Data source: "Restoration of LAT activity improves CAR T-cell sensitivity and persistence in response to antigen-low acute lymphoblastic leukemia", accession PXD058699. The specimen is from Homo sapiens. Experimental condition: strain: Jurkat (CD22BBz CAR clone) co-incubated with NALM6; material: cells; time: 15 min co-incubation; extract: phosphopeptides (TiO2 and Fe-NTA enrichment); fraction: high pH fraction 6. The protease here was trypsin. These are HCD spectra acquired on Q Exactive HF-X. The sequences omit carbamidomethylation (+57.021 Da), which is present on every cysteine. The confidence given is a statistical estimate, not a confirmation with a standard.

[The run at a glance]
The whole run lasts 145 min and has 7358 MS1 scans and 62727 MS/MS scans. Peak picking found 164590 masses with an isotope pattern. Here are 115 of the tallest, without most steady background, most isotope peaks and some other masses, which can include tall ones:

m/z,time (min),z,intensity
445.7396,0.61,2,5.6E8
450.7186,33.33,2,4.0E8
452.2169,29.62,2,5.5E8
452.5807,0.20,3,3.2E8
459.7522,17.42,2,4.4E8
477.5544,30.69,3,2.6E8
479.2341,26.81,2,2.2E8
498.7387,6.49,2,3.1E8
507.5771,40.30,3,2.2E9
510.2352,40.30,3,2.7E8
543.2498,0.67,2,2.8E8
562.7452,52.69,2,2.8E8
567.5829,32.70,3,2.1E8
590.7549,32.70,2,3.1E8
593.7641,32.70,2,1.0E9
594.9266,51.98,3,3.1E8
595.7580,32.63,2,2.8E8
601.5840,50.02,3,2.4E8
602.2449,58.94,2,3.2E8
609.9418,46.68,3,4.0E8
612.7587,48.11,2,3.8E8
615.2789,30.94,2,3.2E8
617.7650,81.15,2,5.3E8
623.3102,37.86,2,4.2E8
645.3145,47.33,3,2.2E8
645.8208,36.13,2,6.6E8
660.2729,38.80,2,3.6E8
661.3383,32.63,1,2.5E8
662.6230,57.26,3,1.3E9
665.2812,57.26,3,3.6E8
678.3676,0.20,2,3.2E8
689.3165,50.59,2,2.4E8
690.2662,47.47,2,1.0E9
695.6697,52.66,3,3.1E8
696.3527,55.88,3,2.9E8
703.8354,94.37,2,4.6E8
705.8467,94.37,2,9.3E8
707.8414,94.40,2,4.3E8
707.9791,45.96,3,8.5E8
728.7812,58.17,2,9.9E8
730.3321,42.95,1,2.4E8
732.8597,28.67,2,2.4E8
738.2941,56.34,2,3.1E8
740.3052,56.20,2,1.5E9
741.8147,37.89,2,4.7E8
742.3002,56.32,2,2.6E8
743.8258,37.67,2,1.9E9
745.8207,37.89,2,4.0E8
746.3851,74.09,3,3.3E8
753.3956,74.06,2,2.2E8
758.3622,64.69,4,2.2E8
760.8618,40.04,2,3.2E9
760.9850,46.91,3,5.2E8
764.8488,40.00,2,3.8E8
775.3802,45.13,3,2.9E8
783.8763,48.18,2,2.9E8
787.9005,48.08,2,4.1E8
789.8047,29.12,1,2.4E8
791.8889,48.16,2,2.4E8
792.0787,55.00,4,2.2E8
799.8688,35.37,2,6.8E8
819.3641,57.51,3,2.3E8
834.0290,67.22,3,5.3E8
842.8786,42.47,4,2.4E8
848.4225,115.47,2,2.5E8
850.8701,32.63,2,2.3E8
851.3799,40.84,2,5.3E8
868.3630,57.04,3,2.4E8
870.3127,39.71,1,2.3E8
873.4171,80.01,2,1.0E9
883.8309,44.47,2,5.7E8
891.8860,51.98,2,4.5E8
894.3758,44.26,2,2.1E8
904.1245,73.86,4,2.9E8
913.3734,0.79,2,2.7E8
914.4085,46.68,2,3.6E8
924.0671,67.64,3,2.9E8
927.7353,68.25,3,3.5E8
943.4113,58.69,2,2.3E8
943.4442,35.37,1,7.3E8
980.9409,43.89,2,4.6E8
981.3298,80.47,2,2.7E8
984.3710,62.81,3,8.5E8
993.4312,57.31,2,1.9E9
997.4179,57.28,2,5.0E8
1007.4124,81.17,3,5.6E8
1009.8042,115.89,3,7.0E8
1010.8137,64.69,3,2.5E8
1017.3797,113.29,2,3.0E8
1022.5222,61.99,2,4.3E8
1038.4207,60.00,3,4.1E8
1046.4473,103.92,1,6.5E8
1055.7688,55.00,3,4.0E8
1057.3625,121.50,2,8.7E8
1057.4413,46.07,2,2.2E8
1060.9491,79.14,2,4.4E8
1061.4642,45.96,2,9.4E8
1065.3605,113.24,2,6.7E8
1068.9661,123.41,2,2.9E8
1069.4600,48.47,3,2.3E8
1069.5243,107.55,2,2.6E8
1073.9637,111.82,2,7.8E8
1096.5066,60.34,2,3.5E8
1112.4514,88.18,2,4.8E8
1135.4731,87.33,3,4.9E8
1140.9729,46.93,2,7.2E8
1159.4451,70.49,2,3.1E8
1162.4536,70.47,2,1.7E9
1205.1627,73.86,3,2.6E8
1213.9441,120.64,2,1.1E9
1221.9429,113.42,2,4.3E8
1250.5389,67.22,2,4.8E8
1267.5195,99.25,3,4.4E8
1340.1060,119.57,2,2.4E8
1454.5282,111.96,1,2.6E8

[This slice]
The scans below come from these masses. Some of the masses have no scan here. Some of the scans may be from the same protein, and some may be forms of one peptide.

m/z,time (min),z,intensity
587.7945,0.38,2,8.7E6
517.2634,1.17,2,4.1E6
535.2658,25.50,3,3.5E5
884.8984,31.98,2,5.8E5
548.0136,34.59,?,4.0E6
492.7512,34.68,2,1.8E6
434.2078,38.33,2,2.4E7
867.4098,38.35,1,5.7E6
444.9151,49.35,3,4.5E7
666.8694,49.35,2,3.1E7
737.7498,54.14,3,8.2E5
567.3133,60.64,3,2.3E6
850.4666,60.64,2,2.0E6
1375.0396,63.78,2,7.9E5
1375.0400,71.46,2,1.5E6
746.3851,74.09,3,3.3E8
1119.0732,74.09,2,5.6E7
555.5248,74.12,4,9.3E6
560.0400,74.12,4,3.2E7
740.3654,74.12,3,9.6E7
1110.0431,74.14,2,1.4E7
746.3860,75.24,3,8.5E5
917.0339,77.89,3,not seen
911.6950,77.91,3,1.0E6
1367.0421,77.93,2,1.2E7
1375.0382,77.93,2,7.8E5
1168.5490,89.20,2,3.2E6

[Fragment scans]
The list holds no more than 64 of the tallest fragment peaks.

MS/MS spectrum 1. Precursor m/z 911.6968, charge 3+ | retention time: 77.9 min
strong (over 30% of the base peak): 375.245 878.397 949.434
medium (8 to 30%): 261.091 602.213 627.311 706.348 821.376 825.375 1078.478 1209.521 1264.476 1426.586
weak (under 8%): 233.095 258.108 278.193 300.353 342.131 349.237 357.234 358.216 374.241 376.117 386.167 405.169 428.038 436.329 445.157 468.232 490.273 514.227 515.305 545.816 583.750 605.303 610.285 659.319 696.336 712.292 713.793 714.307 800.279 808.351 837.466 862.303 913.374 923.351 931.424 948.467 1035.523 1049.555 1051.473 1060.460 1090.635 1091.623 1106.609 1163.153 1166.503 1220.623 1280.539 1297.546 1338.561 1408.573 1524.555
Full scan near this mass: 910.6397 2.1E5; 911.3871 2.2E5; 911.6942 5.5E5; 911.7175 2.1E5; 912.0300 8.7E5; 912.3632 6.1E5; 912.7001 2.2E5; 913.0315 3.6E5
Fragment annotation: {"278.19": "y(2) +PR(+6)", "375.25": "y(3) +P", "490.27": "y(4) +D", "605.30": "y(5) +D", "706.35": "y(6) +T", "821.38": "y(7) +D", "878.40": "y(8) +G", "949.43": "y(9) +A", "1078.48": "y(10) +E", "1209.52": "y(11) +M", "1338.56": "y(12) +E", "258.11": "b(3) +AGE", "386.17": "b(4) +Q", "514.23": "b(5) +Q", "627.31": "b(6) +L", "923.35": "b(8) +S(ph)E", "1264.48": "b(11) +PED", "1524.56": "b(13) +ME", "357.23": "y(3)-H2O", "358.22": "y(3)-NH3", "931.42": "y(9)-H2O", "1060.46": "y(10)-H2O", "610.29": "b(6)-NH3", "696.34": "b(7)-H3PO4", "825.38": "b(8)-H3PO4", "1051.47": "b(10)-H3PO4", "1166.50": "b(11)-H3PO4", "1297.55": "b(12)-H3PO4", "1426.59": "b(13)-H3PO4", "233.10": "int. ME-CO", "261.09": "int. ME", "342.13": "int. PED", "376.12": "int. EDM", "602.21": "int. PEDME"}
Matches: {"AGEQQLS(ph)EPEDMEMEAGDTDDPPR(+6)": "very high"}
Protein: Ubiquitin carboxyl-terminal hydrolase 7 (USP7, Q93009)

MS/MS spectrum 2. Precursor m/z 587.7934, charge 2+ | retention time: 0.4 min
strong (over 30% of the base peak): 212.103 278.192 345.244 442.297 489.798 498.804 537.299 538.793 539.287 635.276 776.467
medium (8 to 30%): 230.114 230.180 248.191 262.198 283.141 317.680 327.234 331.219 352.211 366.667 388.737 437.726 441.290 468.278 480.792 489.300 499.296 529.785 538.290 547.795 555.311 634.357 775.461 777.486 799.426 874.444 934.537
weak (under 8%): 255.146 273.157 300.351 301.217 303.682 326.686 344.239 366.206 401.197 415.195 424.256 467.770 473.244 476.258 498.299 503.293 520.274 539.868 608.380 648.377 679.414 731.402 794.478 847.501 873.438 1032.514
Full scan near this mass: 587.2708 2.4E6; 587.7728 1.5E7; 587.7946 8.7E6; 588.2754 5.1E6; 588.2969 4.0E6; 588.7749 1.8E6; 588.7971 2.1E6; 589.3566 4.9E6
Fragment annotation: {"278.19": "y(2) +PR(+6)", "874.44": "y(7)", "437.73": "y(7)^2", "473.24": "y(8)^2 +A", "1032.51": "y(9) +S", "230.11": "b(3) +AAS", "476.26": "y(4)-H3PO4", "608.38": "y(5)-H3PO4", "679.41": "y(6)-H3PO4", "776.47": "y(7)-H3PO4", "388.74": "y(7)-H3PO4^2", "847.50": "y(8)-H3PO4", "424.26": "y(8)-H3PO4^2", "934.54": "y(9)-H3PO4", "467.77": "y(9)-H3PO4^2", "503.29": "y(10)-H3PO4^2", "212.10": "b(3)-H2O", "283.14": "b(4)-H2O", "799.43": "b(9)-H3PO4", "301.22": "int. PAK(+4)"}
Matches: {"AASAPAK(+4)ES(ph)PR(+6)": "high"}
Protein: Treacle protein (TCOF1, Q13428)

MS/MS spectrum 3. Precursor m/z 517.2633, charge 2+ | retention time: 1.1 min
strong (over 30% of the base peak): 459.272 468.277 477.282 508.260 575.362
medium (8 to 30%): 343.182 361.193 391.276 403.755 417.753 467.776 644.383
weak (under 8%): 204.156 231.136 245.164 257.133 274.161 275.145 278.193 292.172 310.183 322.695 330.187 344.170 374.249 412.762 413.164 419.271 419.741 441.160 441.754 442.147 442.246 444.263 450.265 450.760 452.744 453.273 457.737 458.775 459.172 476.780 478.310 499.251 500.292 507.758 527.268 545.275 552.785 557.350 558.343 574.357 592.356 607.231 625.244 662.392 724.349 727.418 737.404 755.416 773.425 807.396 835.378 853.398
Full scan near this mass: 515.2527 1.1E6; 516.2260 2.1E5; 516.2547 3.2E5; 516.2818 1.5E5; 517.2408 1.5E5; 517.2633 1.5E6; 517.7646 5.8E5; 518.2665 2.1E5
Fragment annotation: {"391.28": "y(3) +PLR(+6)", "478.31": "y(4) +S", "575.36": "y(5) +P", "452.74": "y(7)^2 +R(+6)S(ph)", "292.17": "b(2) +ER(+6)", "459.17": "b(3) +S(ph)", "853.40": "b(7)", "374.25": "y(3)-NH3", "557.35": "y(5)-H2O", "644.38": "y(6)-H3PO4", "724.35": "y(6)-H2O", "322.70": "y(6)-H3PO4^2", "403.76": "y(7)-H3PO4^2", "274.16": "b(2)-H2O", "275.15": "b(2)-NH3", "361.19": "b(3)-H3PO4", "441.16": "b(3)-H2O", "442.15": "b(3)-NH3", "545.28": "b(5)-H3PO4", "625.24": "b(5)-H2O", "755.42": "b(7)-H3PO4", "835.38": "b(7)-H2O", "468.28": "precursor-H3PO4^2", "508.26": "precursor-H2O^2"}
Matches: {"ER(+6)S(ph)PSPLR(+6)": "high"}
Protein: Calcium-regulated heat-stable protein 1 (CARHSP1, Q9Y2V2)

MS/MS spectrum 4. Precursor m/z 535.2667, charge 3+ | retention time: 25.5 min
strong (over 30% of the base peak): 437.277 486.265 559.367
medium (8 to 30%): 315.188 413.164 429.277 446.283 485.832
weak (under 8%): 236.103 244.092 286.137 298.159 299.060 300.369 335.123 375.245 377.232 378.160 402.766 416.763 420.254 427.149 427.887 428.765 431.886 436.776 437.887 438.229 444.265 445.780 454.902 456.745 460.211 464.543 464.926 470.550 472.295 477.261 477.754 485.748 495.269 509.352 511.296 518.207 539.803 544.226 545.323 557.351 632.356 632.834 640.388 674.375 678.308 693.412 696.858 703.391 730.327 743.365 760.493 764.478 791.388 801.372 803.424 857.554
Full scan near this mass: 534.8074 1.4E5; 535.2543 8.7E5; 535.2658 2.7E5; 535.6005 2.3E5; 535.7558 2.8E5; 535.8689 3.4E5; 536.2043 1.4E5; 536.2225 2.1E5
Fragment annotation: {"377.23": "y(3) +PEK(+4)", "544.23": "y(4) +S(ph)", "730.33": "y(6) +SV", "801.37": "y(7) +A", "674.38": "b(8)", "803.42": "b(9) +E", "545.32": "y(5)-H3PO4", "632.36": "y(6)-H3PO4", "703.39": "y(7)-H3PO4"}
Matches: {"K(+4)LGAGEGGEASVS(ph)PEK(+4)": "moderate"}
Protein: Treacle protein (TCOF1, Q13428), if the peptide is right

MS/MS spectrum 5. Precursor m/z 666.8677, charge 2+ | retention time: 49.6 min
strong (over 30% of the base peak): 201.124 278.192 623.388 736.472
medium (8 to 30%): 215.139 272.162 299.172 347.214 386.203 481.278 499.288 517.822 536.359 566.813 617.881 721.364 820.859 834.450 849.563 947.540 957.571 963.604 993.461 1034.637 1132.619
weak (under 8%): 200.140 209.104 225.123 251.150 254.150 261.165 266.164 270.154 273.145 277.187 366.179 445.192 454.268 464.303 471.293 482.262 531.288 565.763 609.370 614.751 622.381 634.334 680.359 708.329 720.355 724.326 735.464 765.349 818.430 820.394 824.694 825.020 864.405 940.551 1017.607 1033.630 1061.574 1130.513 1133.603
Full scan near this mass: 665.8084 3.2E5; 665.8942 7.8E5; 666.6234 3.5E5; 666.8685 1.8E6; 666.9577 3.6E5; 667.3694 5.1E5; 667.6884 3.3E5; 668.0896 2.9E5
Fragment annotation: {"278.19": "y(2) +PR(+6)", "445.19": "y(3) +S(ph)", "634.33": "y(5) +GK(+4)", "721.36": "y(6) +S", "834.45": "y(7) +L", "947.54": "y(8) +L", "1061.57": "y(9) +N", "531.29": "y(9)^2", "1132.62": "y(10) +A", "566.81": "y(10)^2", "201.12": "b(2) +TV", "272.16": "b(3) +A", "386.20": "b(4) +N", "499.29": "b(5) +L", "261.17": "y(2)-NH3", "347.21": "y(3)-H3PO4", "536.36": "y(5)-H3PO4", "623.39": "y(6)-H3PO4", "736.47": "y(7)-H3PO4", "849.56": "y(8)-H3PO4", "963.60": "y(9)-H3PO4", "1034.64": "y(10)-H3PO4", "517.82": "y(10)-H3PO4^2", "254.15": "b(3)-H2O", "481.28": "b(5)-H2O", "482.26": "b(5)-NH3", "957.57": "b(10)-H3PO4", "471.29": "a(5)", "617.88": "precursor-H3PO4^2", "299.17": "int. ANL"}
Matches: {"TVANLLSGK(+4)S(ph)PR(+6)": "very high"}
Protein: Treacle protein (TCOF1, Q13428)

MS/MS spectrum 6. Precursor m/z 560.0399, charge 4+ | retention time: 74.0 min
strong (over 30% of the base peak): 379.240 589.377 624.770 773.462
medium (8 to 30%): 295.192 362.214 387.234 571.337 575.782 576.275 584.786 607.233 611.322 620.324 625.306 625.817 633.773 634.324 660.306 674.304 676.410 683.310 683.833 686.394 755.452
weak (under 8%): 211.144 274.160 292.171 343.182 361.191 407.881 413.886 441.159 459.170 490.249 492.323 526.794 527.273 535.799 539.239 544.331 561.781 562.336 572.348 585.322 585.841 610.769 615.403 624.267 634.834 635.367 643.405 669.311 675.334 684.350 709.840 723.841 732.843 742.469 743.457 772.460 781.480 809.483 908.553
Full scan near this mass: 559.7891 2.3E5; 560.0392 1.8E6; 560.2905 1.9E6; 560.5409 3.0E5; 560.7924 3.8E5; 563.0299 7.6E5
Fragment annotation: {"379.24": "y(3) +PTR(+6)", "492.32": "y(4) +L", "589.38": "y(5) +P", "295.19": "y(5)^2", "676.41": "y(6) +S", "773.46": "y(7) +P", "387.23": "y(7)^2", "292.17": "b(2) +ER(+6)", "459.17": "b(3) +S(ph)", "633.77": "b(10)^2", "683.31": "b(11)^2 +V", "732.84": "b(12)^2 +V", "362.21": "y(3)-NH3", "572.35": "y(5)-NH3", "755.45": "y(7)-H2O", "274.16": "b(2)-H2O", "361.19": "b(3)-H3PO4", "441.16": "b(3)-H2O", "539.24": "b(8)-H2O^2", "584.79": "b(10)-H3PO4^2", "624.77": "b(10)-H2O^2", "634.32": "b(11)-H3PO4^2", "674.30": "b(11)-H2O^2", "723.84": "b(12)-H2O^2", "211.14": "int. PL", "544.33": "int. PLR(+6)GN"}
Matches: {"ER(+6)S(ph)PS(ph)PLR(+6)GNVVPSPLPTR(+6)": "very high"}
Protein: Calcium-regulated heat-stable protein 1 (CARHSP1, Q9Y2V2)

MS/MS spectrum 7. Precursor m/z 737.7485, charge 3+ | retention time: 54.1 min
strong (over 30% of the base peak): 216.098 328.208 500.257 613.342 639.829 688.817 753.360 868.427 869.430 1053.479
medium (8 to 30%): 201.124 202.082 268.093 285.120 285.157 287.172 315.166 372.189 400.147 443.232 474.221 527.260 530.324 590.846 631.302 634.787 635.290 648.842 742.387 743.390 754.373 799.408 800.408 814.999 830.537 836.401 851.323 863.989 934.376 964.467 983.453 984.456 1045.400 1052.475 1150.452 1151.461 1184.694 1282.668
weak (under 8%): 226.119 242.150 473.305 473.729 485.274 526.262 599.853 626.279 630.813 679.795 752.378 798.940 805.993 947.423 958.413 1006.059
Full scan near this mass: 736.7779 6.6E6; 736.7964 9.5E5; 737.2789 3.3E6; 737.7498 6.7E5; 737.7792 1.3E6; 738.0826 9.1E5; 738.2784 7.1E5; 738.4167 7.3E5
Fragment annotation: {"473.31": "y(4)", "530.32": "y(5) +G", "830.54": "y(8) +PAK(+4)", "1282.67": "y(12)", "863.99": "y(16)^2", "1006.06": "y(19)^2 +GNI", "201.12": "b(2) +SL", "372.19": "b(4) +GN", "485.27": "b(5) +I", "1184.69": "y(12)-H3PO4", "798.94": "y(15)-NH3^2", "815.00": "y(16)-H3PO4^2"}
Matches: {"SLGNILQAK(+4)PTSS(ph)PAK(+4)GPPQK(+4)": "moderate", "SLGNILQAK(+4)PTS(ph)SPAK(+4)GPPQK(+4)": "very low", "SLGNILQAK(+4)PT(ph)SSPAK(+4)GPPQK(+4)": "very low"}
Positional isomers that this scan does not fully resolve.
Protein: Treacle protein (TCOF1, Q13428)

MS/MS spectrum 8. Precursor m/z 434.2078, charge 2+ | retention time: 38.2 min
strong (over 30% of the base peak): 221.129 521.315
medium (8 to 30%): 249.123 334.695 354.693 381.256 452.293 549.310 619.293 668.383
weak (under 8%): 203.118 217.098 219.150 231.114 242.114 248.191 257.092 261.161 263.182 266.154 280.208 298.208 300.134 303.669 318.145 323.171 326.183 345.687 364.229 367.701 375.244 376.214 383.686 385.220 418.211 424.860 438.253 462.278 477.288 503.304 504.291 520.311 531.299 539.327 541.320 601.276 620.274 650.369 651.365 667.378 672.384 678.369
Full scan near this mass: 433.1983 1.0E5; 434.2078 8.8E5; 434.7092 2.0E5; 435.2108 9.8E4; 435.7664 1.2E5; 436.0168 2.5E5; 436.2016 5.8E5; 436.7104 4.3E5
Fragment annotation: {"280.21": "y(2) +VR(+6)", "381.26": "y(3) +T", "452.29": "y(4) +A", "619.29": "y(5) +S(ph)", "383.69": "y(6)^2 +F", "249.12": "b(2) +TF", "263.18": "y(2)-NH3", "364.23": "y(3)-NH3", "521.32": "y(5)-H3PO4", "601.28": "y(5)-H2O", "261.16": "y(5)-H3PO4^2", "668.38": "y(6)-H3PO4", "334.70": "y(6)-H3PO4^2", "231.11": "b(2)-H2O", "318.15": "b(3)-H3PO4", "221.13": "a(2)", "385.22": "precursor-H3PO4^2"}
Matches: {"TFS(ph)ATVR(+6)": "very high"}
Protein: Calcium-regulated heat-stable protein 1 (CARHSP1, Q9Y2V2)

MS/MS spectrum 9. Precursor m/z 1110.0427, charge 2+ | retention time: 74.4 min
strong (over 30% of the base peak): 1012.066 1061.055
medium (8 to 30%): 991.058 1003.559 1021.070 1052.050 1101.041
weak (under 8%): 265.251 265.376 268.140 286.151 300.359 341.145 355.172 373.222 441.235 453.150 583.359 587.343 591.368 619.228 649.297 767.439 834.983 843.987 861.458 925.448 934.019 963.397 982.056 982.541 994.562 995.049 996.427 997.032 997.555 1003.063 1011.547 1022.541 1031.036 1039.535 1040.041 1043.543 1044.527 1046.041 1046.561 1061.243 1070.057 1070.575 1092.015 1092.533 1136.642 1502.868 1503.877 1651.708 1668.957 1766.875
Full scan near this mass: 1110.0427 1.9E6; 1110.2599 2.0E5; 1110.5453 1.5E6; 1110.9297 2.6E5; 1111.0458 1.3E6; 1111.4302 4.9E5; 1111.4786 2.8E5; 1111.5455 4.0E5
Fragment annotation: {"373.22": "y(3) +PTR", "583.36": "y(5) +PL", "767.44": "y(7) +PS", "1136.64": "y(11)", "1502.87": "y(14) +PLR", "286.15": "b(2) +ER", "453.15": "b(3) +S(ph)", "1668.96": "y(16)-H3PO4", "834.98": "y(16)-H3PO4^2", "268.14": "b(2)-H2O", "355.17": "b(3)-H3PO4", "619.23": "b(5)-H3PO4", "1061.06": "precursor-H3PO4^2", "1101.04": "precursor-H2O^2", "1503.88": "y(14) 13C"}
Matches: {"ERS(ph)PS(ph)PLRGNVVPSPLPTR": "high"}
Protein: Calcium-regulated heat-stable protein 1 (CARHSP1, Q9Y2V2)

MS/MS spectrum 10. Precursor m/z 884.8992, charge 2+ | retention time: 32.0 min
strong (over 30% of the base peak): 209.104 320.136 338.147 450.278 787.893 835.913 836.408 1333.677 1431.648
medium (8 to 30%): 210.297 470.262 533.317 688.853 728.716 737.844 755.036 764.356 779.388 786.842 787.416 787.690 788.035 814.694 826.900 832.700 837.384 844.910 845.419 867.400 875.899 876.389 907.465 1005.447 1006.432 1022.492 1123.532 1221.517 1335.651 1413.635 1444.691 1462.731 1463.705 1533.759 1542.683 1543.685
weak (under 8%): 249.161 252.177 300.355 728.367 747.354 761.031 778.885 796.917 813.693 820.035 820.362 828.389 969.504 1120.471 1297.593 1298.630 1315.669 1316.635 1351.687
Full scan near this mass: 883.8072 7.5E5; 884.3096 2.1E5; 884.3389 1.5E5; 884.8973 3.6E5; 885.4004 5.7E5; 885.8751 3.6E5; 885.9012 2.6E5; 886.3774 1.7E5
Fragment annotation: {"252.18": "y(2) +AR(+6)", "450.28": "y(4) +PT", "1120.47": "y(10)", "1221.52": "y(11) +T", "1431.65": "y(13) +PL", "209.10": "b(2) +HA", "338.15": "b(3) +E", "764.36": "b(7)", "533.32": "y(5)-H3PO4", "907.47": "y(9)-H3PO4", "1022.49": "y(10)-H3PO4", "1123.53": "y(11)-H3PO4", "1333.68": "y(13)-H3PO4", "1413.64": "y(13)-H2O", "1542.68": "y(14)-H2O", "1533.76": "y(15)-H3PO4", "320.14": "b(3)-H2O", "835.91": "precursor-H3PO4^2", "875.90": "precursor-H2O^2", "876.39": "precursor-NH3^2", "836.41": "precursor-H3PO4^2 13C", "1543.69": "y(14)-H2O 13C"}
Matches: {"HAEPLTDTGSET(ph)PTAR(+6)": "high"}
Protein: Glutamate-rich protein 1 (ERICH1, Q86X53)

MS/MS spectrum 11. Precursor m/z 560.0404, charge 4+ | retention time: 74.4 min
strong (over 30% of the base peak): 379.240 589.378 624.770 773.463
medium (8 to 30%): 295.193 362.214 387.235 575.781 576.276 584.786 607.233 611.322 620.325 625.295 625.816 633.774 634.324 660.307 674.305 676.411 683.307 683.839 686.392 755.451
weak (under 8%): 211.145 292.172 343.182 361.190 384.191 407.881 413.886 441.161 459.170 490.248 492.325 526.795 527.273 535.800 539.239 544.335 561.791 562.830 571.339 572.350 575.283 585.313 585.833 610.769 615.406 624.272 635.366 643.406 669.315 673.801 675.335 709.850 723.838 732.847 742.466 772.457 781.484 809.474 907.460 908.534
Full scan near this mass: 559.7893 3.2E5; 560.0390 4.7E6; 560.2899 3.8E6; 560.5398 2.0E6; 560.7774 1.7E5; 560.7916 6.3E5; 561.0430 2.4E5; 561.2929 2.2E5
Same precursor as scan 6 and at about the same time. Shared peaks include scan 6's b(12)^2, y(3), y(4), y(5), y(5)^2, y(6), y(7) and y(7)^2.
Fragment annotation: {"379.24": "y(3) +PTR(+6)", "492.33": "y(4) +L", "589.38": "y(5) +P", "295.19": "y(5)^2", "676.41": "y(6) +S", "773.46": "y(7) +P", "387.24": "y(7)^2", "292.17": "b(2) +ER(+6)", "459.17": "b(3) +S(ph)", "633.77": "b(10)^2", "683.31": "b(11)^2 +V", "732.85": "b(12)^2 +V", "362.21": "y(3)-NH3", "572.35": "y(5)-NH3", "755.45": "y(7)-H2O", "562.83": "y(11)-H2O^2", "361.19": "b(3)-H3PO4", "441.16": "b(3)-H2O", "539.24": "b(8)-H2O^2", "584.79": "b(10)-H3PO4^2", "624.77": "b(10)-H2O^2", "634.32": "b(11)-H3PO4^2", "674.31": "b(11)-H2O^2", "723.84": "b(12)-H2O^2", "211.15": "int. PL", "544.34": "int. PLR(+6)GN"}
Matches: {"ER(+6)S(ph)PS(ph)PLR(+6)GNVVPSPLPTR(+6)": "very high"}
Protein: Calcium-regulated heat-stable protein 1 (CARHSP1, Q9Y2V2)

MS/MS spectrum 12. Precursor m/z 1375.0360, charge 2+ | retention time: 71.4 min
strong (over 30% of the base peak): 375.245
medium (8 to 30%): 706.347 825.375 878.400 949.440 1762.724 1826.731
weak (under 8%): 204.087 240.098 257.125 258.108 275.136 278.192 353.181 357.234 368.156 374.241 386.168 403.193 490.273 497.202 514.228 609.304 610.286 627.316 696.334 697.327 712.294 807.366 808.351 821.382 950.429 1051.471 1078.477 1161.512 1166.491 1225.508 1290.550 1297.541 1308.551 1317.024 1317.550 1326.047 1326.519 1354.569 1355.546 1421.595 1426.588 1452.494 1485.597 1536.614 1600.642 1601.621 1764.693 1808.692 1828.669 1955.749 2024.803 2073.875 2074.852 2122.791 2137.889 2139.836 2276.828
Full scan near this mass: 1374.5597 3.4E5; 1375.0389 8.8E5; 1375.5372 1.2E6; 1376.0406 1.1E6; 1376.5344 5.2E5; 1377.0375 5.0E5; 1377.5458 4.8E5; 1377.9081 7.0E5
Relative to scan 1, the neutral mass is about 15.99 Da heavier. Recurring here: that scan's y(2), y(3), y(4), y(6), y(7), y(8), y(9) and y(10). Moved by the same mass: that scan's y(11) to 1225.51, y(12) to 1354.57.
Fragment annotation: {"278.19": "y(2) +PR(+6)", "375.25": "y(3) +P", "490.27": "y(4) +D", "706.35": "y(6) +TD", "821.38": "y(7) +D", "878.40": "y(8) +G", "949.44": "y(9) +A", "1078.48": "y(10) +E", "1225.51": "y(11) +M(ox)", "1354.57": "y(12) +E", "1485.60": "y(13) +M", "1600.64": "y(14) +D", "1826.73": "y(16) +PE", "1955.75": "y(17) +E", "2122.79": "y(18) +S(ph)", "258.11": "b(3) +AGE", "386.17": "b(4) +Q", "514.23": "b(5) +Q", "627.32": "b(6) +L", "357.23": "y(3)-H2O", "1161.51": "y(11)-CH4SO", "1421.60": "y(13)-CH4SO", "1762.72": "y(16)-CH4SO", "1808.69": "y(16)-H2O", "2024.80": "y(18)-H3PO4", "2137.89": "y(19)-H3PO4", "1290.55": "y(23)-H3PO4^2", "240.10": "b(3)-H2O", "368.16": "b(4)-H2O", "497.20": "b(5)-NH3", "609.30": "b(6)-H2O", "610.29": "b(6)-NH3", "696.33": "b(7)-H3PO4", "825.38": "b(8)-H3PO4", "1051.47": "b(10)-H3PO4", "1166.49": "b(11)-H3PO4", "1297.54": "b(12)-H3PO4", "1426.59": "b(13)-H3PO4", "2276.83": "b(21)-H3PO4", "1326.05": "precursor-H3PO4^2", "257.13": "int. QQ"}
Matches: {"AGEQQLS(ph)EPEDMEM(ox)EAGDTDDPPR(+6)": "very high"}
Protein: Ubiquitin carboxyl-terminal hydrolase 7 (USP7, Q93009)

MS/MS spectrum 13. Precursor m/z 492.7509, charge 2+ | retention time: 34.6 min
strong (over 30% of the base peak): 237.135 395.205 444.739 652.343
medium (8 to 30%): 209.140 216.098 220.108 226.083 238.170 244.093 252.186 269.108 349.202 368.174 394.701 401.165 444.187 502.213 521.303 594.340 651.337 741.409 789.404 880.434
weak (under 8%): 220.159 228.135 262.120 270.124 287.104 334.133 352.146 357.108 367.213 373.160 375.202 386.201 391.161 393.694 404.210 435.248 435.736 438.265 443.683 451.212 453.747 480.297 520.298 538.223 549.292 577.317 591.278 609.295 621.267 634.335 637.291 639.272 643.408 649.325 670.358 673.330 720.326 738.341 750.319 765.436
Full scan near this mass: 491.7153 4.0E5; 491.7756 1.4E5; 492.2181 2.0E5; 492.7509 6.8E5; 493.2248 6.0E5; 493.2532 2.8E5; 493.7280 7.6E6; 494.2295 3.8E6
Fragment annotation: {"238.17": "y(2) +SK(+4)", "367.21": "y(3) +E", "480.30": "y(4) +L", "594.34": "y(5) +N", "741.41": "y(6) +F", "244.09": "b(2) +NE", "391.16": "b(3) +F", "220.16": "y(2)-H2O", "349.20": "y(3)-H2O", "577.32": "y(5)-NH3", "226.08": "b(2)-H2O", "216.10": "a(2)"}
Matches: {"NEFNLESK(+4)": "very high"}
Protein: Ras-related protein Rab-11A (RAB11A, P62491) (or a close relative)

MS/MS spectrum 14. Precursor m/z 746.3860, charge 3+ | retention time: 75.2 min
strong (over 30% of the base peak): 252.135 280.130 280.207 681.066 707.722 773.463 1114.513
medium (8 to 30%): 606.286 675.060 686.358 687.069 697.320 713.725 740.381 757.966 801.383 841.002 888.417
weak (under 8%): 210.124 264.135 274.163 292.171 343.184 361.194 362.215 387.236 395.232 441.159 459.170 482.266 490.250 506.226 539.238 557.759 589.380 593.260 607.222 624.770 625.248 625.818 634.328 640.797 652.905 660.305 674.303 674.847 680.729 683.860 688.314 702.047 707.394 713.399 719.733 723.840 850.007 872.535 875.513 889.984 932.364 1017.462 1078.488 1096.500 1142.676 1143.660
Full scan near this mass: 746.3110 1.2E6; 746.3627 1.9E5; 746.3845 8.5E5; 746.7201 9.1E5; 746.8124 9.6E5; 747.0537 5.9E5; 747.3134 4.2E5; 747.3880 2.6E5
Same neutral mass as scan 11, at another charge. Recurring here: scan 11's b(2), b(3), y(5), y(7) and y(7)^2.
Fragment annotation: {"589.38": "y(5)", "773.46": "y(7) +PS", "387.24": "y(7)^2", "872.54": "y(8) +V", "1142.68": "y(11) +GNV", "652.91": "y(12)^2 +R(+6)", "757.97": "y(14)^2 +PL", "889.98": "y(16)^2 +PS(ph)", "292.17": "b(2) +ER(+6)", "459.17": "b(3) +S(ph)", "362.22": "y(3)-NH3", "841.00": "y(16)-H3PO4^2", "274.16": "b(2)-H2O", "361.19": "b(3)-H3PO4", "441.16": "b(3)-H2O", "625.25": "b(5)-H3PO4", "539.24": "b(8)-H2O^2", "624.77": "b(10)-H2O^2", "634.33": "b(11)-H3PO4^2", "674.30": "b(11)-H2O^2", "683.86": "b(12)-H3PO4^2", "723.84": "b(12)-H2O^2", "713.73": "precursor-H3PO4^3", "740.38": "precursor-H2O^3", "395.23": "int. PSPL"}
Matches: {"ER(+6)S(ph)PS(ph)PLR(+6)GNVVPSPLPTR(+6)": "high"}
Protein: Calcium-regulated heat-stable protein 1 (CARHSP1, Q9Y2V2)

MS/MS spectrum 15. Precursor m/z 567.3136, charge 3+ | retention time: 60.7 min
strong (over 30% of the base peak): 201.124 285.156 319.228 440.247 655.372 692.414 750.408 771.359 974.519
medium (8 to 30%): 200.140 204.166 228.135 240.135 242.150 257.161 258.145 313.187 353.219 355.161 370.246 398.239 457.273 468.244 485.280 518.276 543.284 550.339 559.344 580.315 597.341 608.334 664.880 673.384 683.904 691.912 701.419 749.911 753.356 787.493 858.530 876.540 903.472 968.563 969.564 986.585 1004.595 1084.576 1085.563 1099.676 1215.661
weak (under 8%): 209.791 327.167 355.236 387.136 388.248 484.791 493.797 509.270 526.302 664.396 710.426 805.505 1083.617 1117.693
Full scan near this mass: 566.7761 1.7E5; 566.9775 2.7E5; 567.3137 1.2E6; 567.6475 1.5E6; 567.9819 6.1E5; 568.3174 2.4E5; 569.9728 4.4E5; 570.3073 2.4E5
Fragment annotation: {"319.23": "y(3) +PAK(+4)", "771.36": "y(7)", "903.47": "y(8) +K(+4)", "974.52": "y(9) +A", "1215.66": "y(11) +LQ", "608.33": "y(11)^2", "664.88": "y(12)^2 +I", "750.41": "y(14)^2 +GN", "201.12": "b(2) +SL", "258.15": "b(3) +G", "204.17": "y(2)-H2O", "388.25": "y(4)-H3PO4", "673.38": "y(7)-H3PO4", "753.36": "y(7)-H2O", "805.51": "y(8)-H3PO4", "876.54": "y(9)-H3PO4", "1004.60": "y(10)-H3PO4", "543.28": "y(10)-NH3^2", "1117.69": "y(11)-H3PO4", "559.34": "y(11)-H3PO4^2", "701.42": "y(14)-H3PO4^2", "240.14": "b(3)-H2O", "355.16": "b(4)-NH3", "468.24": "b(5)-NH3", "200.14": "int. NI-CO", "228.14": "int. NI", "242.15": "int. LQ", "285.16": "int. LGN", "313.19": "int. LQA", "355.24": "int. ILQ", "398.24": "int. LGNI"}
Matches: {"SLGNILQAK(+4)PTSS(ph)PAK(+4)": "high", "SLGNILQAK(+4)PTS(ph)SPAK(+4)": "very low"}
Positional isomers that this scan does not fully resolve.
Protein: Treacle protein (TCOF1, Q13428)

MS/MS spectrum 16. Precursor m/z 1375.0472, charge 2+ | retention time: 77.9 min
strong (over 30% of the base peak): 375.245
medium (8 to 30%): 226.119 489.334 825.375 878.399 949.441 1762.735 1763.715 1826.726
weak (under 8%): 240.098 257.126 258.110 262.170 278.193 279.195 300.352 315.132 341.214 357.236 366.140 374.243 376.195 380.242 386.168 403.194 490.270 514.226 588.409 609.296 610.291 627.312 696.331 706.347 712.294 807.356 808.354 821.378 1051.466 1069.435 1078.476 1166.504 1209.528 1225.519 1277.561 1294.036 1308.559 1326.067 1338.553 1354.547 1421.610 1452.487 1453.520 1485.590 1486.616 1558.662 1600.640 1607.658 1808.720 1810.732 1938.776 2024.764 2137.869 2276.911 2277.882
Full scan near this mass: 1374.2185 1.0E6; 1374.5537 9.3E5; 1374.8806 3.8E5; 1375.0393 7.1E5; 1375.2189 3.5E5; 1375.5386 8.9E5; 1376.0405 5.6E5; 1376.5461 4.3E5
Fragment annotation: {"278.19": "y(2) +PR(+6)", "375.25": "y(3) +P", "490.27": "y(4) +D", "706.35": "y(6) +TD", "821.38": "y(7) +D", "878.40": "y(8) +G", "949.44": "y(9) +A", "1078.48": "y(10) +E", "1209.53": "y(11) +M", "1338.55": "y(12) +E", "1485.59": "y(13) +M(ox)", "1600.64": "y(14) +D", "1826.73": "y(16) +PE", "258.11": "b(3) +AGE", "386.17": "b(4) +Q", "514.23": "b(5) +Q", "627.31": "b(6) +L", "357.24": "y(3)-H2O", "1808.72": "y(16)-H2O", "2024.76": "y(18)-H3PO4", "2137.87": "y(19)-H3PO4", "1069.44": "y(19)-H3PO4^2", "240.10": "b(3)-H2O", "609.30": "b(6)-H2O", "610.29": "b(6)-NH3", "696.33": "b(7)-H3PO4", "825.38": "b(8)-H3PO4", "1051.47": "b(10)-H3PO4", "1166.50": "b(11)-H3PO4", "1326.07": "precursor-H3PO4^2", "257.13": "int. QQ", "315.13": "int. GEQ"}
Matches: {"AGEQQLS(ph)EPEDM(ox)EMEAGDTDDPPR(+6)": "low", "AGEQQLS(ph)EPEDMEM(ox)EAGDTDDPPR(+6)": "low"}
Positional isomers that this scan does not fully resolve.
Protein: Ubiquitin carboxyl-terminal hydrolase 7 (USP7, Q93009)

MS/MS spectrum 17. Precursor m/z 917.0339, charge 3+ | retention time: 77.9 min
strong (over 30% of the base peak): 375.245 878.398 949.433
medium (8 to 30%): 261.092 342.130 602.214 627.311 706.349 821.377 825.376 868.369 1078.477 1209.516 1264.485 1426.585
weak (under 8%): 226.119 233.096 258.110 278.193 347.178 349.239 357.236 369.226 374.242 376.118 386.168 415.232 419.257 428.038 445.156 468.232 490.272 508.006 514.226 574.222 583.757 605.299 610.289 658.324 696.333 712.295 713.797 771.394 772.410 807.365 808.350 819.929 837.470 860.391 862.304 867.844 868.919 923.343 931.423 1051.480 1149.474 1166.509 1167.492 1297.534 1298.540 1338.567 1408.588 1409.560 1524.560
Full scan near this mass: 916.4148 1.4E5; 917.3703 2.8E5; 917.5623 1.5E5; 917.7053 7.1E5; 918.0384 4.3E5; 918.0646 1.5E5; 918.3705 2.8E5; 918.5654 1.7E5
Fragment annotation: {"278.19": "y(2) +PR(+6)", "375.25": "y(3) +P", "490.27": "y(4) +D", "605.30": "y(5) +D", "706.35": "y(6) +T", "821.38": "y(7) +D", "878.40": "y(8) +G", "949.43": "y(9) +A", "1078.48": "y(10) +E", "1209.52": "y(11) +M", "1338.57": "y(12) +E", "258.11": "b(3) +AGE", "386.17": "b(4) +Q", "514.23": "b(5) +Q", "627.31": "b(6) +L", "923.34": "b(8) +S(ph)E", "1264.49": "b(11) +PED", "357.24": "y(3)-H2O", "860.39": "y(8)-H2O", "931.42": "y(9)-H2O", "610.29": "b(6)-NH3", "696.33": "b(7)-H3PO4", "825.38": "b(8)-H3PO4", "1051.48": "b(10)-H3PO4", "1166.51": "b(11)-H3PO4", "233.10": "int. EM-CO", "261.09": "int. EM", "342.13": "int. PED"}
Matches: {"AGEQQLS(ph)EPEDM(ox)EMEAGDTDDPPR(+6)": "low", "AGEQQLS(ph)EPEDMEM(ox)EAGDTDDPPR(+6)": "low"}
Positional isomers that this scan does not fully resolve.
Protein: Ubiquitin carboxyl-terminal hydrolase 7 (USP7, Q93009)

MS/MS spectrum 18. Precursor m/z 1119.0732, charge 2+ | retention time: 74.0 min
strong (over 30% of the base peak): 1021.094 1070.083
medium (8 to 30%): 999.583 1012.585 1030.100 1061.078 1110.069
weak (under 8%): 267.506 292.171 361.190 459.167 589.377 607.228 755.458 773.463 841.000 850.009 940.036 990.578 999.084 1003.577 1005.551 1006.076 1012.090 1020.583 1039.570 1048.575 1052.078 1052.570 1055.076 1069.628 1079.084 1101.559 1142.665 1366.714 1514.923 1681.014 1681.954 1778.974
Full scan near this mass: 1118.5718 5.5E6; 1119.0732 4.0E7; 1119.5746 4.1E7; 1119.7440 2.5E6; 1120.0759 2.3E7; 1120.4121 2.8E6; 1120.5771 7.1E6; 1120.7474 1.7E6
The same neutral mass as scan 11, in a different charge state and at about the same time. The peaks in common include that scan's b(2), b(3), y(5) and y(7).
Fragment annotation: {"589.38": "y(5)", "773.46": "y(7) +PS", "1142.67": "y(11)", "1514.92": "y(14) +PLR(+6)", "1778.97": "y(16) +PS(ph)", "292.17": "b(2) +ER(+6)", "459.17": "b(3) +S(ph)", "755.46": "y(7)-H2O", "841.00": "y(16)-H3PO4^2", "361.19": "b(3)-H3PO4", "1366.71": "b(12)-H3PO4", "1070.08": "precursor-H3PO4^2", "1110.07": "precursor-H2O^2"}
Matches: {"ER(+6)S(ph)PS(ph)PLR(+6)GNVVPSPLPTR(+6)": "high"}
Protein: Calcium-regulated heat-stable protein 1 (CARHSP1, Q9Y2V2)

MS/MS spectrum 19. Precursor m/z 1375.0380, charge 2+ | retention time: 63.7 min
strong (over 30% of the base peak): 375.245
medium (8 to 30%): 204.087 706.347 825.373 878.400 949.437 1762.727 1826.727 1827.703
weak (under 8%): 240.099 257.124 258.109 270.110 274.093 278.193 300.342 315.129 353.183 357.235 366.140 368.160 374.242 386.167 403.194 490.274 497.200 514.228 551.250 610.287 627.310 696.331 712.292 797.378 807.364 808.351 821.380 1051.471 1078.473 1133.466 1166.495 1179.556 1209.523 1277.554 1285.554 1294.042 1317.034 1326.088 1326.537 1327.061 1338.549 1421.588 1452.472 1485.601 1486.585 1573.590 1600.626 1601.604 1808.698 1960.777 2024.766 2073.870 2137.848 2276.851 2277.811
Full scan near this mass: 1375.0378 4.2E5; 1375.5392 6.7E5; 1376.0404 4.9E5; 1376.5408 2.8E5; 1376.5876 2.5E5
Same precursor as scan 12, but 8 min earlier. A modification may sit on another residue here, which would move the fragments between the two sites. Shared peaks include scan 12's y(6), y(7), y(8), y(9), y(10), y(13), y(14) and y(16).
Fragment annotation: {"278.19": "y(2) +PR(+6)", "375.25": "y(3) +P", "490.27": "y(4) +D", "706.35": "y(6) +TD", "821.38": "y(7) +D", "878.40": "y(8) +G", "949.44": "y(9) +A", "1078.47": "y(10) +E", "1209.52": "y(11) +M", "1338.55": "y(12) +E", "1485.60": "y(13) +M(ox)", "1600.63": "y(14) +D", "1826.73": "y(16) +PE", "258.11": "b(3) +AGE", "386.17": "b(4) +Q", "514.23": "b(5) +Q", "627.31": "b(6) +L", "357.24": "y(3)-H2O", "1762.73": "y(16)-CH4SO", "1808.70": "y(16)-H2O", "2024.77": "y(18)-H3PO4", "2137.85": "y(19)-H3PO4", "1133.47": "y(20)-H3PO4^2", "240.10": "b(3)-H2O", "368.16": "b(4)-H2O", "497.20": "b(5)-NH3", "610.29": "b(6)-NH3", "696.33": "b(7)-H3PO4", "825.37": "b(8)-H3PO4", "1051.47": "b(10)-H3PO4", "1166.50": "b(11)-H3PO4", "2276.85": "b(21)-H3PO4", "257.12": "int. QQ", "315.13": "int. GEQ"}
Matches: {"AGEQQLS(ph)EPEDM(ox)EMEAGDTDDPPR(+6)": "very high"}
Protein: Ubiquitin carboxyl-terminal hydrolase 7 (USP7, Q93009)

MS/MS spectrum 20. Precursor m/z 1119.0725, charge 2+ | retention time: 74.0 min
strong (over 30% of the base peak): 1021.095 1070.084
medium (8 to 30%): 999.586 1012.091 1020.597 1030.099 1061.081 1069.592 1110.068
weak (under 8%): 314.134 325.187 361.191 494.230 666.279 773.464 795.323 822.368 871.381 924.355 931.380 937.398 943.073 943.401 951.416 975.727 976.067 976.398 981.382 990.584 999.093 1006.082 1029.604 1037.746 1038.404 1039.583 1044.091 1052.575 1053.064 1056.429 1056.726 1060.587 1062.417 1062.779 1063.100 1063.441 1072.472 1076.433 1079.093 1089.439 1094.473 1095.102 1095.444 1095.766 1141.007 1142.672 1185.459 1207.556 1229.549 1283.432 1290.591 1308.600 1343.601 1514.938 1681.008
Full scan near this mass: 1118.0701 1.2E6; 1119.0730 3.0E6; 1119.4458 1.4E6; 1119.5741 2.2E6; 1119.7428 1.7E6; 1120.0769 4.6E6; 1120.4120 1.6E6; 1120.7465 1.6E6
Same precursor as scan 18 and at about the same time. The peaks in common include scan 18's y(7), y(11) and y(14).
Fragment annotation: {"773.46": "y(7)", "1142.67": "y(11)", "1514.94": "y(14) +PLR(+6)", "1681.01": "y(16)-H3PO4", "361.19": "b(3)-H3PO4", "1070.08": "precursor-H3PO4^2", "1110.07": "precursor-H2O^2"}
Matches: {"ER(+6)S(ph)PS(ph)PLR(+6)GNVVPSPLPTR(+6)": "low"}
Protein: Calcium-regulated heat-stable protein 1 (CARHSP1, Q9Y2V2), if the peptide is right

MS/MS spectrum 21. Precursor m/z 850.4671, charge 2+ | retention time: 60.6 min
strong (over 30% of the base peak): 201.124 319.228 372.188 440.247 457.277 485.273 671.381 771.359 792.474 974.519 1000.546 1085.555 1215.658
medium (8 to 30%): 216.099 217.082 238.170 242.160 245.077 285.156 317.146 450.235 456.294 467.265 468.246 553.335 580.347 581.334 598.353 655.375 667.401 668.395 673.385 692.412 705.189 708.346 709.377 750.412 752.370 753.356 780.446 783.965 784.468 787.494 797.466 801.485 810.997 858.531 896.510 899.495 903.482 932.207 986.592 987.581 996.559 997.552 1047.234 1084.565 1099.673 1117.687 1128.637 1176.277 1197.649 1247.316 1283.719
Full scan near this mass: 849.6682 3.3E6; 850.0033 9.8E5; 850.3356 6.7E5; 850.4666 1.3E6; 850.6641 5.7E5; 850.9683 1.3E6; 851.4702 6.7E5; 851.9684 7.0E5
The same neutral mass as scan 15, in a different charge state and at about the same time. Shared peaks include scan 15's b(2), y(3), y(7), y(8), y(9), y(11) and y(14)^2.
Fragment annotation: {"319.23": "y(3) +PAK(+4)", "771.36": "y(7)", "903.48": "y(8) +K(+4)", "974.52": "y(9) +A", "1215.66": "y(11) +LQ", "750.41": "y(14)^2 +GNI", "201.12": "b(2) +SL", "372.19": "b(4) +GN", "485.27": "b(5) +I", "598.35": "b(6) +L", "673.39": "y(7)-H3PO4", "753.36": "y(7)-H2O", "1084.57": "y(10)-H2O", "1085.56": "y(10)-NH3", "1117.69": "y(11)-H3PO4", "1197.65": "y(11)-H2O", "467.27": "b(5)-H2O", "468.25": "b(5)-NH3", "580.35": "b(6)-H2O", "581.33": "b(6)-NH3", "1283.72": "b(13)-H3PO4", "457.28": "a(5)", "801.49": "precursor-H3PO4^2", "285.16": "int. LGN"}
Matches: {"SLGNILQAK(+4)PTSS(ph)PAK(+4)": "high", "SLGNILQAK(+4)PTS(ph)SPAK(+4)": "very low"}
Positional isomers that this scan does not fully resolve.
Protein: Treacle protein (TCOF1, Q13428)

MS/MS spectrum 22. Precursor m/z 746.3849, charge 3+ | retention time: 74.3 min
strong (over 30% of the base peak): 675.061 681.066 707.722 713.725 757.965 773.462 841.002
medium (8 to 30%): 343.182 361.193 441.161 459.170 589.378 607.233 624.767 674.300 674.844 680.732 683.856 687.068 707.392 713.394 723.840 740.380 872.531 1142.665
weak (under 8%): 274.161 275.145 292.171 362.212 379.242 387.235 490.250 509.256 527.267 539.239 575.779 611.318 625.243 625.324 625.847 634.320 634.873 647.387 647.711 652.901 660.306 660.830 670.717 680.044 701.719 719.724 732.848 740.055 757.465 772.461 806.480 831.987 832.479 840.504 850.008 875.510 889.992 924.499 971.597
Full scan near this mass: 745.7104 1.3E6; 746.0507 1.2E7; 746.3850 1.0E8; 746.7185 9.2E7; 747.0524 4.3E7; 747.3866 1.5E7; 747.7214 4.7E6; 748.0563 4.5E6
The same neutral mass as scan 11, at another charge and at about the same time. The peaks in common include that scan's b(2), b(3), b(12)^2, y(3), y(5), y(7) and y(7)^2.
Fragment annotation: {"379.24": "y(3) +PTR(+6)", "589.38": "y(5) +PL", "773.46": "y(7) +PS", "387.24": "y(7)^2", "872.53": "y(8) +V", "971.60": "y(9) +V", "1142.67": "y(11) +GN", "652.90": "y(12)^2 +R(+6)", "757.97": "y(14)^2 +PL", "889.99": "y(16)^2 +PS(ph)", "292.17": "b(2) +ER(+6)", "459.17": "b(3) +S(ph)", "732.85": "b(12)^2", "362.21": "y(3)-NH3", "841.00": "y(16)-H3PO4^2", "924.50": "y(17)-H3PO4^2", "274.16": "b(2)-H2O", "275.15": "b(2)-NH3", "361.19": "b(3)-H3PO4", "441.16": "b(3)-H2O", "625.24": "b(5)-H3PO4", "539.24": "b(8)-H2O^2", "624.77": "b(10)-H2O^2", "634.32": "b(11)-H3PO4^2", "674.30": "b(11)-H2O^2", "683.86": "b(12)-H3PO4^2", "723.84": "b(12)-H2O^2", "713.73": "precursor-H3PO4^3", "740.38": "precursor-H2O^3"}
Matches: {"ER(+6)S(ph)PS(ph)PLR(+6)GNVVPSPLPTR(+6)": "very high"}
Protein: Calcium-regulated heat-stable protein 1 (CARHSP1, Q9Y2V2)

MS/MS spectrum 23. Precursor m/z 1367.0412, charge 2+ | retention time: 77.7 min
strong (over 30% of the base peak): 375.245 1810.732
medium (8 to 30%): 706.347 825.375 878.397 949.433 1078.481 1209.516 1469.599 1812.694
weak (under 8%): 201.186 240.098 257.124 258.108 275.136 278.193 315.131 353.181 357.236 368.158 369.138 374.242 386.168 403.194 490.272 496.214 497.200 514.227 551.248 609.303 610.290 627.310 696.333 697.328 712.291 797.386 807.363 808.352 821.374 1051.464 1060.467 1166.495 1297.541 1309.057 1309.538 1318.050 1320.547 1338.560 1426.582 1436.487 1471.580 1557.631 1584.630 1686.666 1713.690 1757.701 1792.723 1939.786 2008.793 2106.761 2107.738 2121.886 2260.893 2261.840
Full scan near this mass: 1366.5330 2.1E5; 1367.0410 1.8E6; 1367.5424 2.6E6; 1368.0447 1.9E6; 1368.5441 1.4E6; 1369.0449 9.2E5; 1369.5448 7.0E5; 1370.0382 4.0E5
The same neutral mass as scan 1, at another charge and at about the same time. Recurring here: that scan's y(4), y(6), y(7), y(8), y(9), y(10), y(11) and y(12).
Fragment annotation: {"278.19": "y(2) +PR(+6)", "375.25": "y(3) +P", "490.27": "y(4) +D", "706.35": "y(6) +TD", "821.37": "y(7) +D", "878.40": "y(8) +G", "949.43": "y(9) +A", "1078.48": "y(10) +E", "1209.52": "y(11) +M", "1338.56": "y(12) +E", "1469.60": "y(13) +M", "1584.63": "y(14) +D", "1810.73": "y(16) +PE", "2106.76": "y(18) +S(ph)E", "258.11": "b(3) +AGE", "386.17": "b(4) +Q", "514.23": "b(5) +Q", "627.31": "b(6) +L", "357.24": "y(3)-H2O", "1060.47": "y(10)-H2O", "1320.55": "y(12)-H2O", "1792.72": "y(16)-H2O", "2008.79": "y(18)-H3PO4", "2121.89": "y(19)-H3PO4", "240.10": "b(3)-H2O", "368.16": "b(4)-H2O", "369.14": "b(4)-NH3", "496.21": "b(5)-H2O", "497.20": "b(5)-NH3", "609.30": "b(6)-H2O", "610.29": "b(6)-NH3", "696.33": "b(7)-H3PO4", "825.38": "b(8)-H3PO4", "1051.46": "b(10)-H3PO4", "1166.50": "b(11)-H3PO4", "1297.54": "b(12)-H3PO4", "1426.58": "b(13)-H3PO4", "1557.63": "b(14)-H3PO4", "1686.67": "b(15)-H3PO4", "1757.70": "b(16)-H3PO4", "1318.05": "precursor-H3PO4^2", "257.12": "int. QQ", "315.13": "int. GEQ"}
Matches: {"AGEQQLS(ph)EPEDMEMEAGDTDDPPR(+6)": "very high"}
Protein: Ubiquitin carboxyl-terminal hydrolase 7 (USP7, Q93009)

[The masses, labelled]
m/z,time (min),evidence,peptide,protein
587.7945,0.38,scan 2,AASAPAK(+4)ES(ph)PR(+6),TCOF1
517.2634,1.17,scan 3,ER(+6)S(ph)PSPLR(+6),CARHSP1
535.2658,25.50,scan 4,K(+4)LGAGEGGEASVS(ph)PEK(+4) (uncertain),"TCOF1, if the peptide is right"
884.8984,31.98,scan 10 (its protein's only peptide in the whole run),HAEPLTDTGSET(ph)PTAR(+6),ERICH1 (rests on one peptide)
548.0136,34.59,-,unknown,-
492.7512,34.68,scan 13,NEFNLESK(+4),RAB11A (or a close relative)
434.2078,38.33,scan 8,TFS(ph)ATVR(+6),CARHSP1
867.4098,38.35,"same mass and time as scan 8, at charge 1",TFS(ph)ATVR(+6),CARHSP1
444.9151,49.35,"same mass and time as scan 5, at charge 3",TVANLLSGK(+4)S(ph)PR(+6),TCOF1
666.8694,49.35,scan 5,TVANLLSGK(+4)S(ph)PR(+6),TCOF1
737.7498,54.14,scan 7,SLGNILQAK(+4)PTSS(ph)PAK(+4)GPPQK(+4) (site uncertain),TCOF1
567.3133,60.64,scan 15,SLGNILQAK(+4)PTSS(ph)PAK(+4) (site uncertain),TCOF1
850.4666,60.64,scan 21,SLGNILQAK(+4)PTSS(ph)PAK(+4) (site uncertain),TCOF1
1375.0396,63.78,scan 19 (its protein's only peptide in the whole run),AGEQQLS(ph)EPEDM(ox)EMEAGDTDDPPR(+6),USP7 (rests on one peptide)
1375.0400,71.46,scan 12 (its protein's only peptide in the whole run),AGEQQLS(ph)EPEDMEM(ox)EAGDTDDPPR(+6),USP7 (rests on one peptide)
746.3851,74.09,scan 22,ER(+6)S(ph)PS(ph)PLR(+6)GNVVPSPLPTR(+6),CARHSP1
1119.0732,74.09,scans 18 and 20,ER(+6)S(ph)PS(ph)PLR(+6)GNVVPSPLPTR(+6),CARHSP1
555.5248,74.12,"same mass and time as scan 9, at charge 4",ERS(ph)PS(ph)PLRGNVVPSPLPTR,CARHSP1
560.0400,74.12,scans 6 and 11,ER(+6)S(ph)PS(ph)PLR(+6)GNVVPSPLPTR(+6),CARHSP1
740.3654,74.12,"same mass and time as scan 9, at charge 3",ERS(ph)PS(ph)PLRGNVVPSPLPTR,CARHSP1
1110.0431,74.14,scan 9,ERS(ph)PS(ph)PLRGNVVPSPLPTR,CARHSP1
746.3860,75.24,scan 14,ER(+6)S(ph)PS(ph)PLR(+6)GNVVPSPLPTR(+6),CARHSP1
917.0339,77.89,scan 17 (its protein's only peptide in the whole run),AGEQQLS(ph)EPEDM(ox)EMEAGDTDDPPR(+6) (site uncertain),USP7 (rests on one peptide)
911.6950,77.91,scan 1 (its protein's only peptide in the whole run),AGEQQLS(ph)EPEDMEMEAGDTDDPPR(+6),USP7 (rests on one peptide)
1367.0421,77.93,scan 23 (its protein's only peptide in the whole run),AGEQQLS(ph)EPEDMEMEAGDTDDPPR(+6),USP7 (rests on one peptide)
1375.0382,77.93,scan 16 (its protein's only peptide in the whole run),AGEQQLS(ph)EPEDM(ox)EMEAGDTDDPPR(+6) (site uncertain),USP7 (rests on one peptide)
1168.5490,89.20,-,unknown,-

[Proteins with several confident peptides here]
- Scans 2, 5, 7, 15 and 21: 4 peptides of Treacle protein (TCOF1, Q13428). These scans cover residues 147-158, 373-383 and 571-591 of its 1488 residues. Scan 4 may belong here too.
- Scans 3, 6, 8, 9, 11, 14, 18 and 22: 3 peptides of Calcium-regulated heat-stable protein 1 (CARHSP1, Q9Y2V2). These scans cover residues 28-46 and 50-56 of its 147 residues. Scan 20 may belong here too.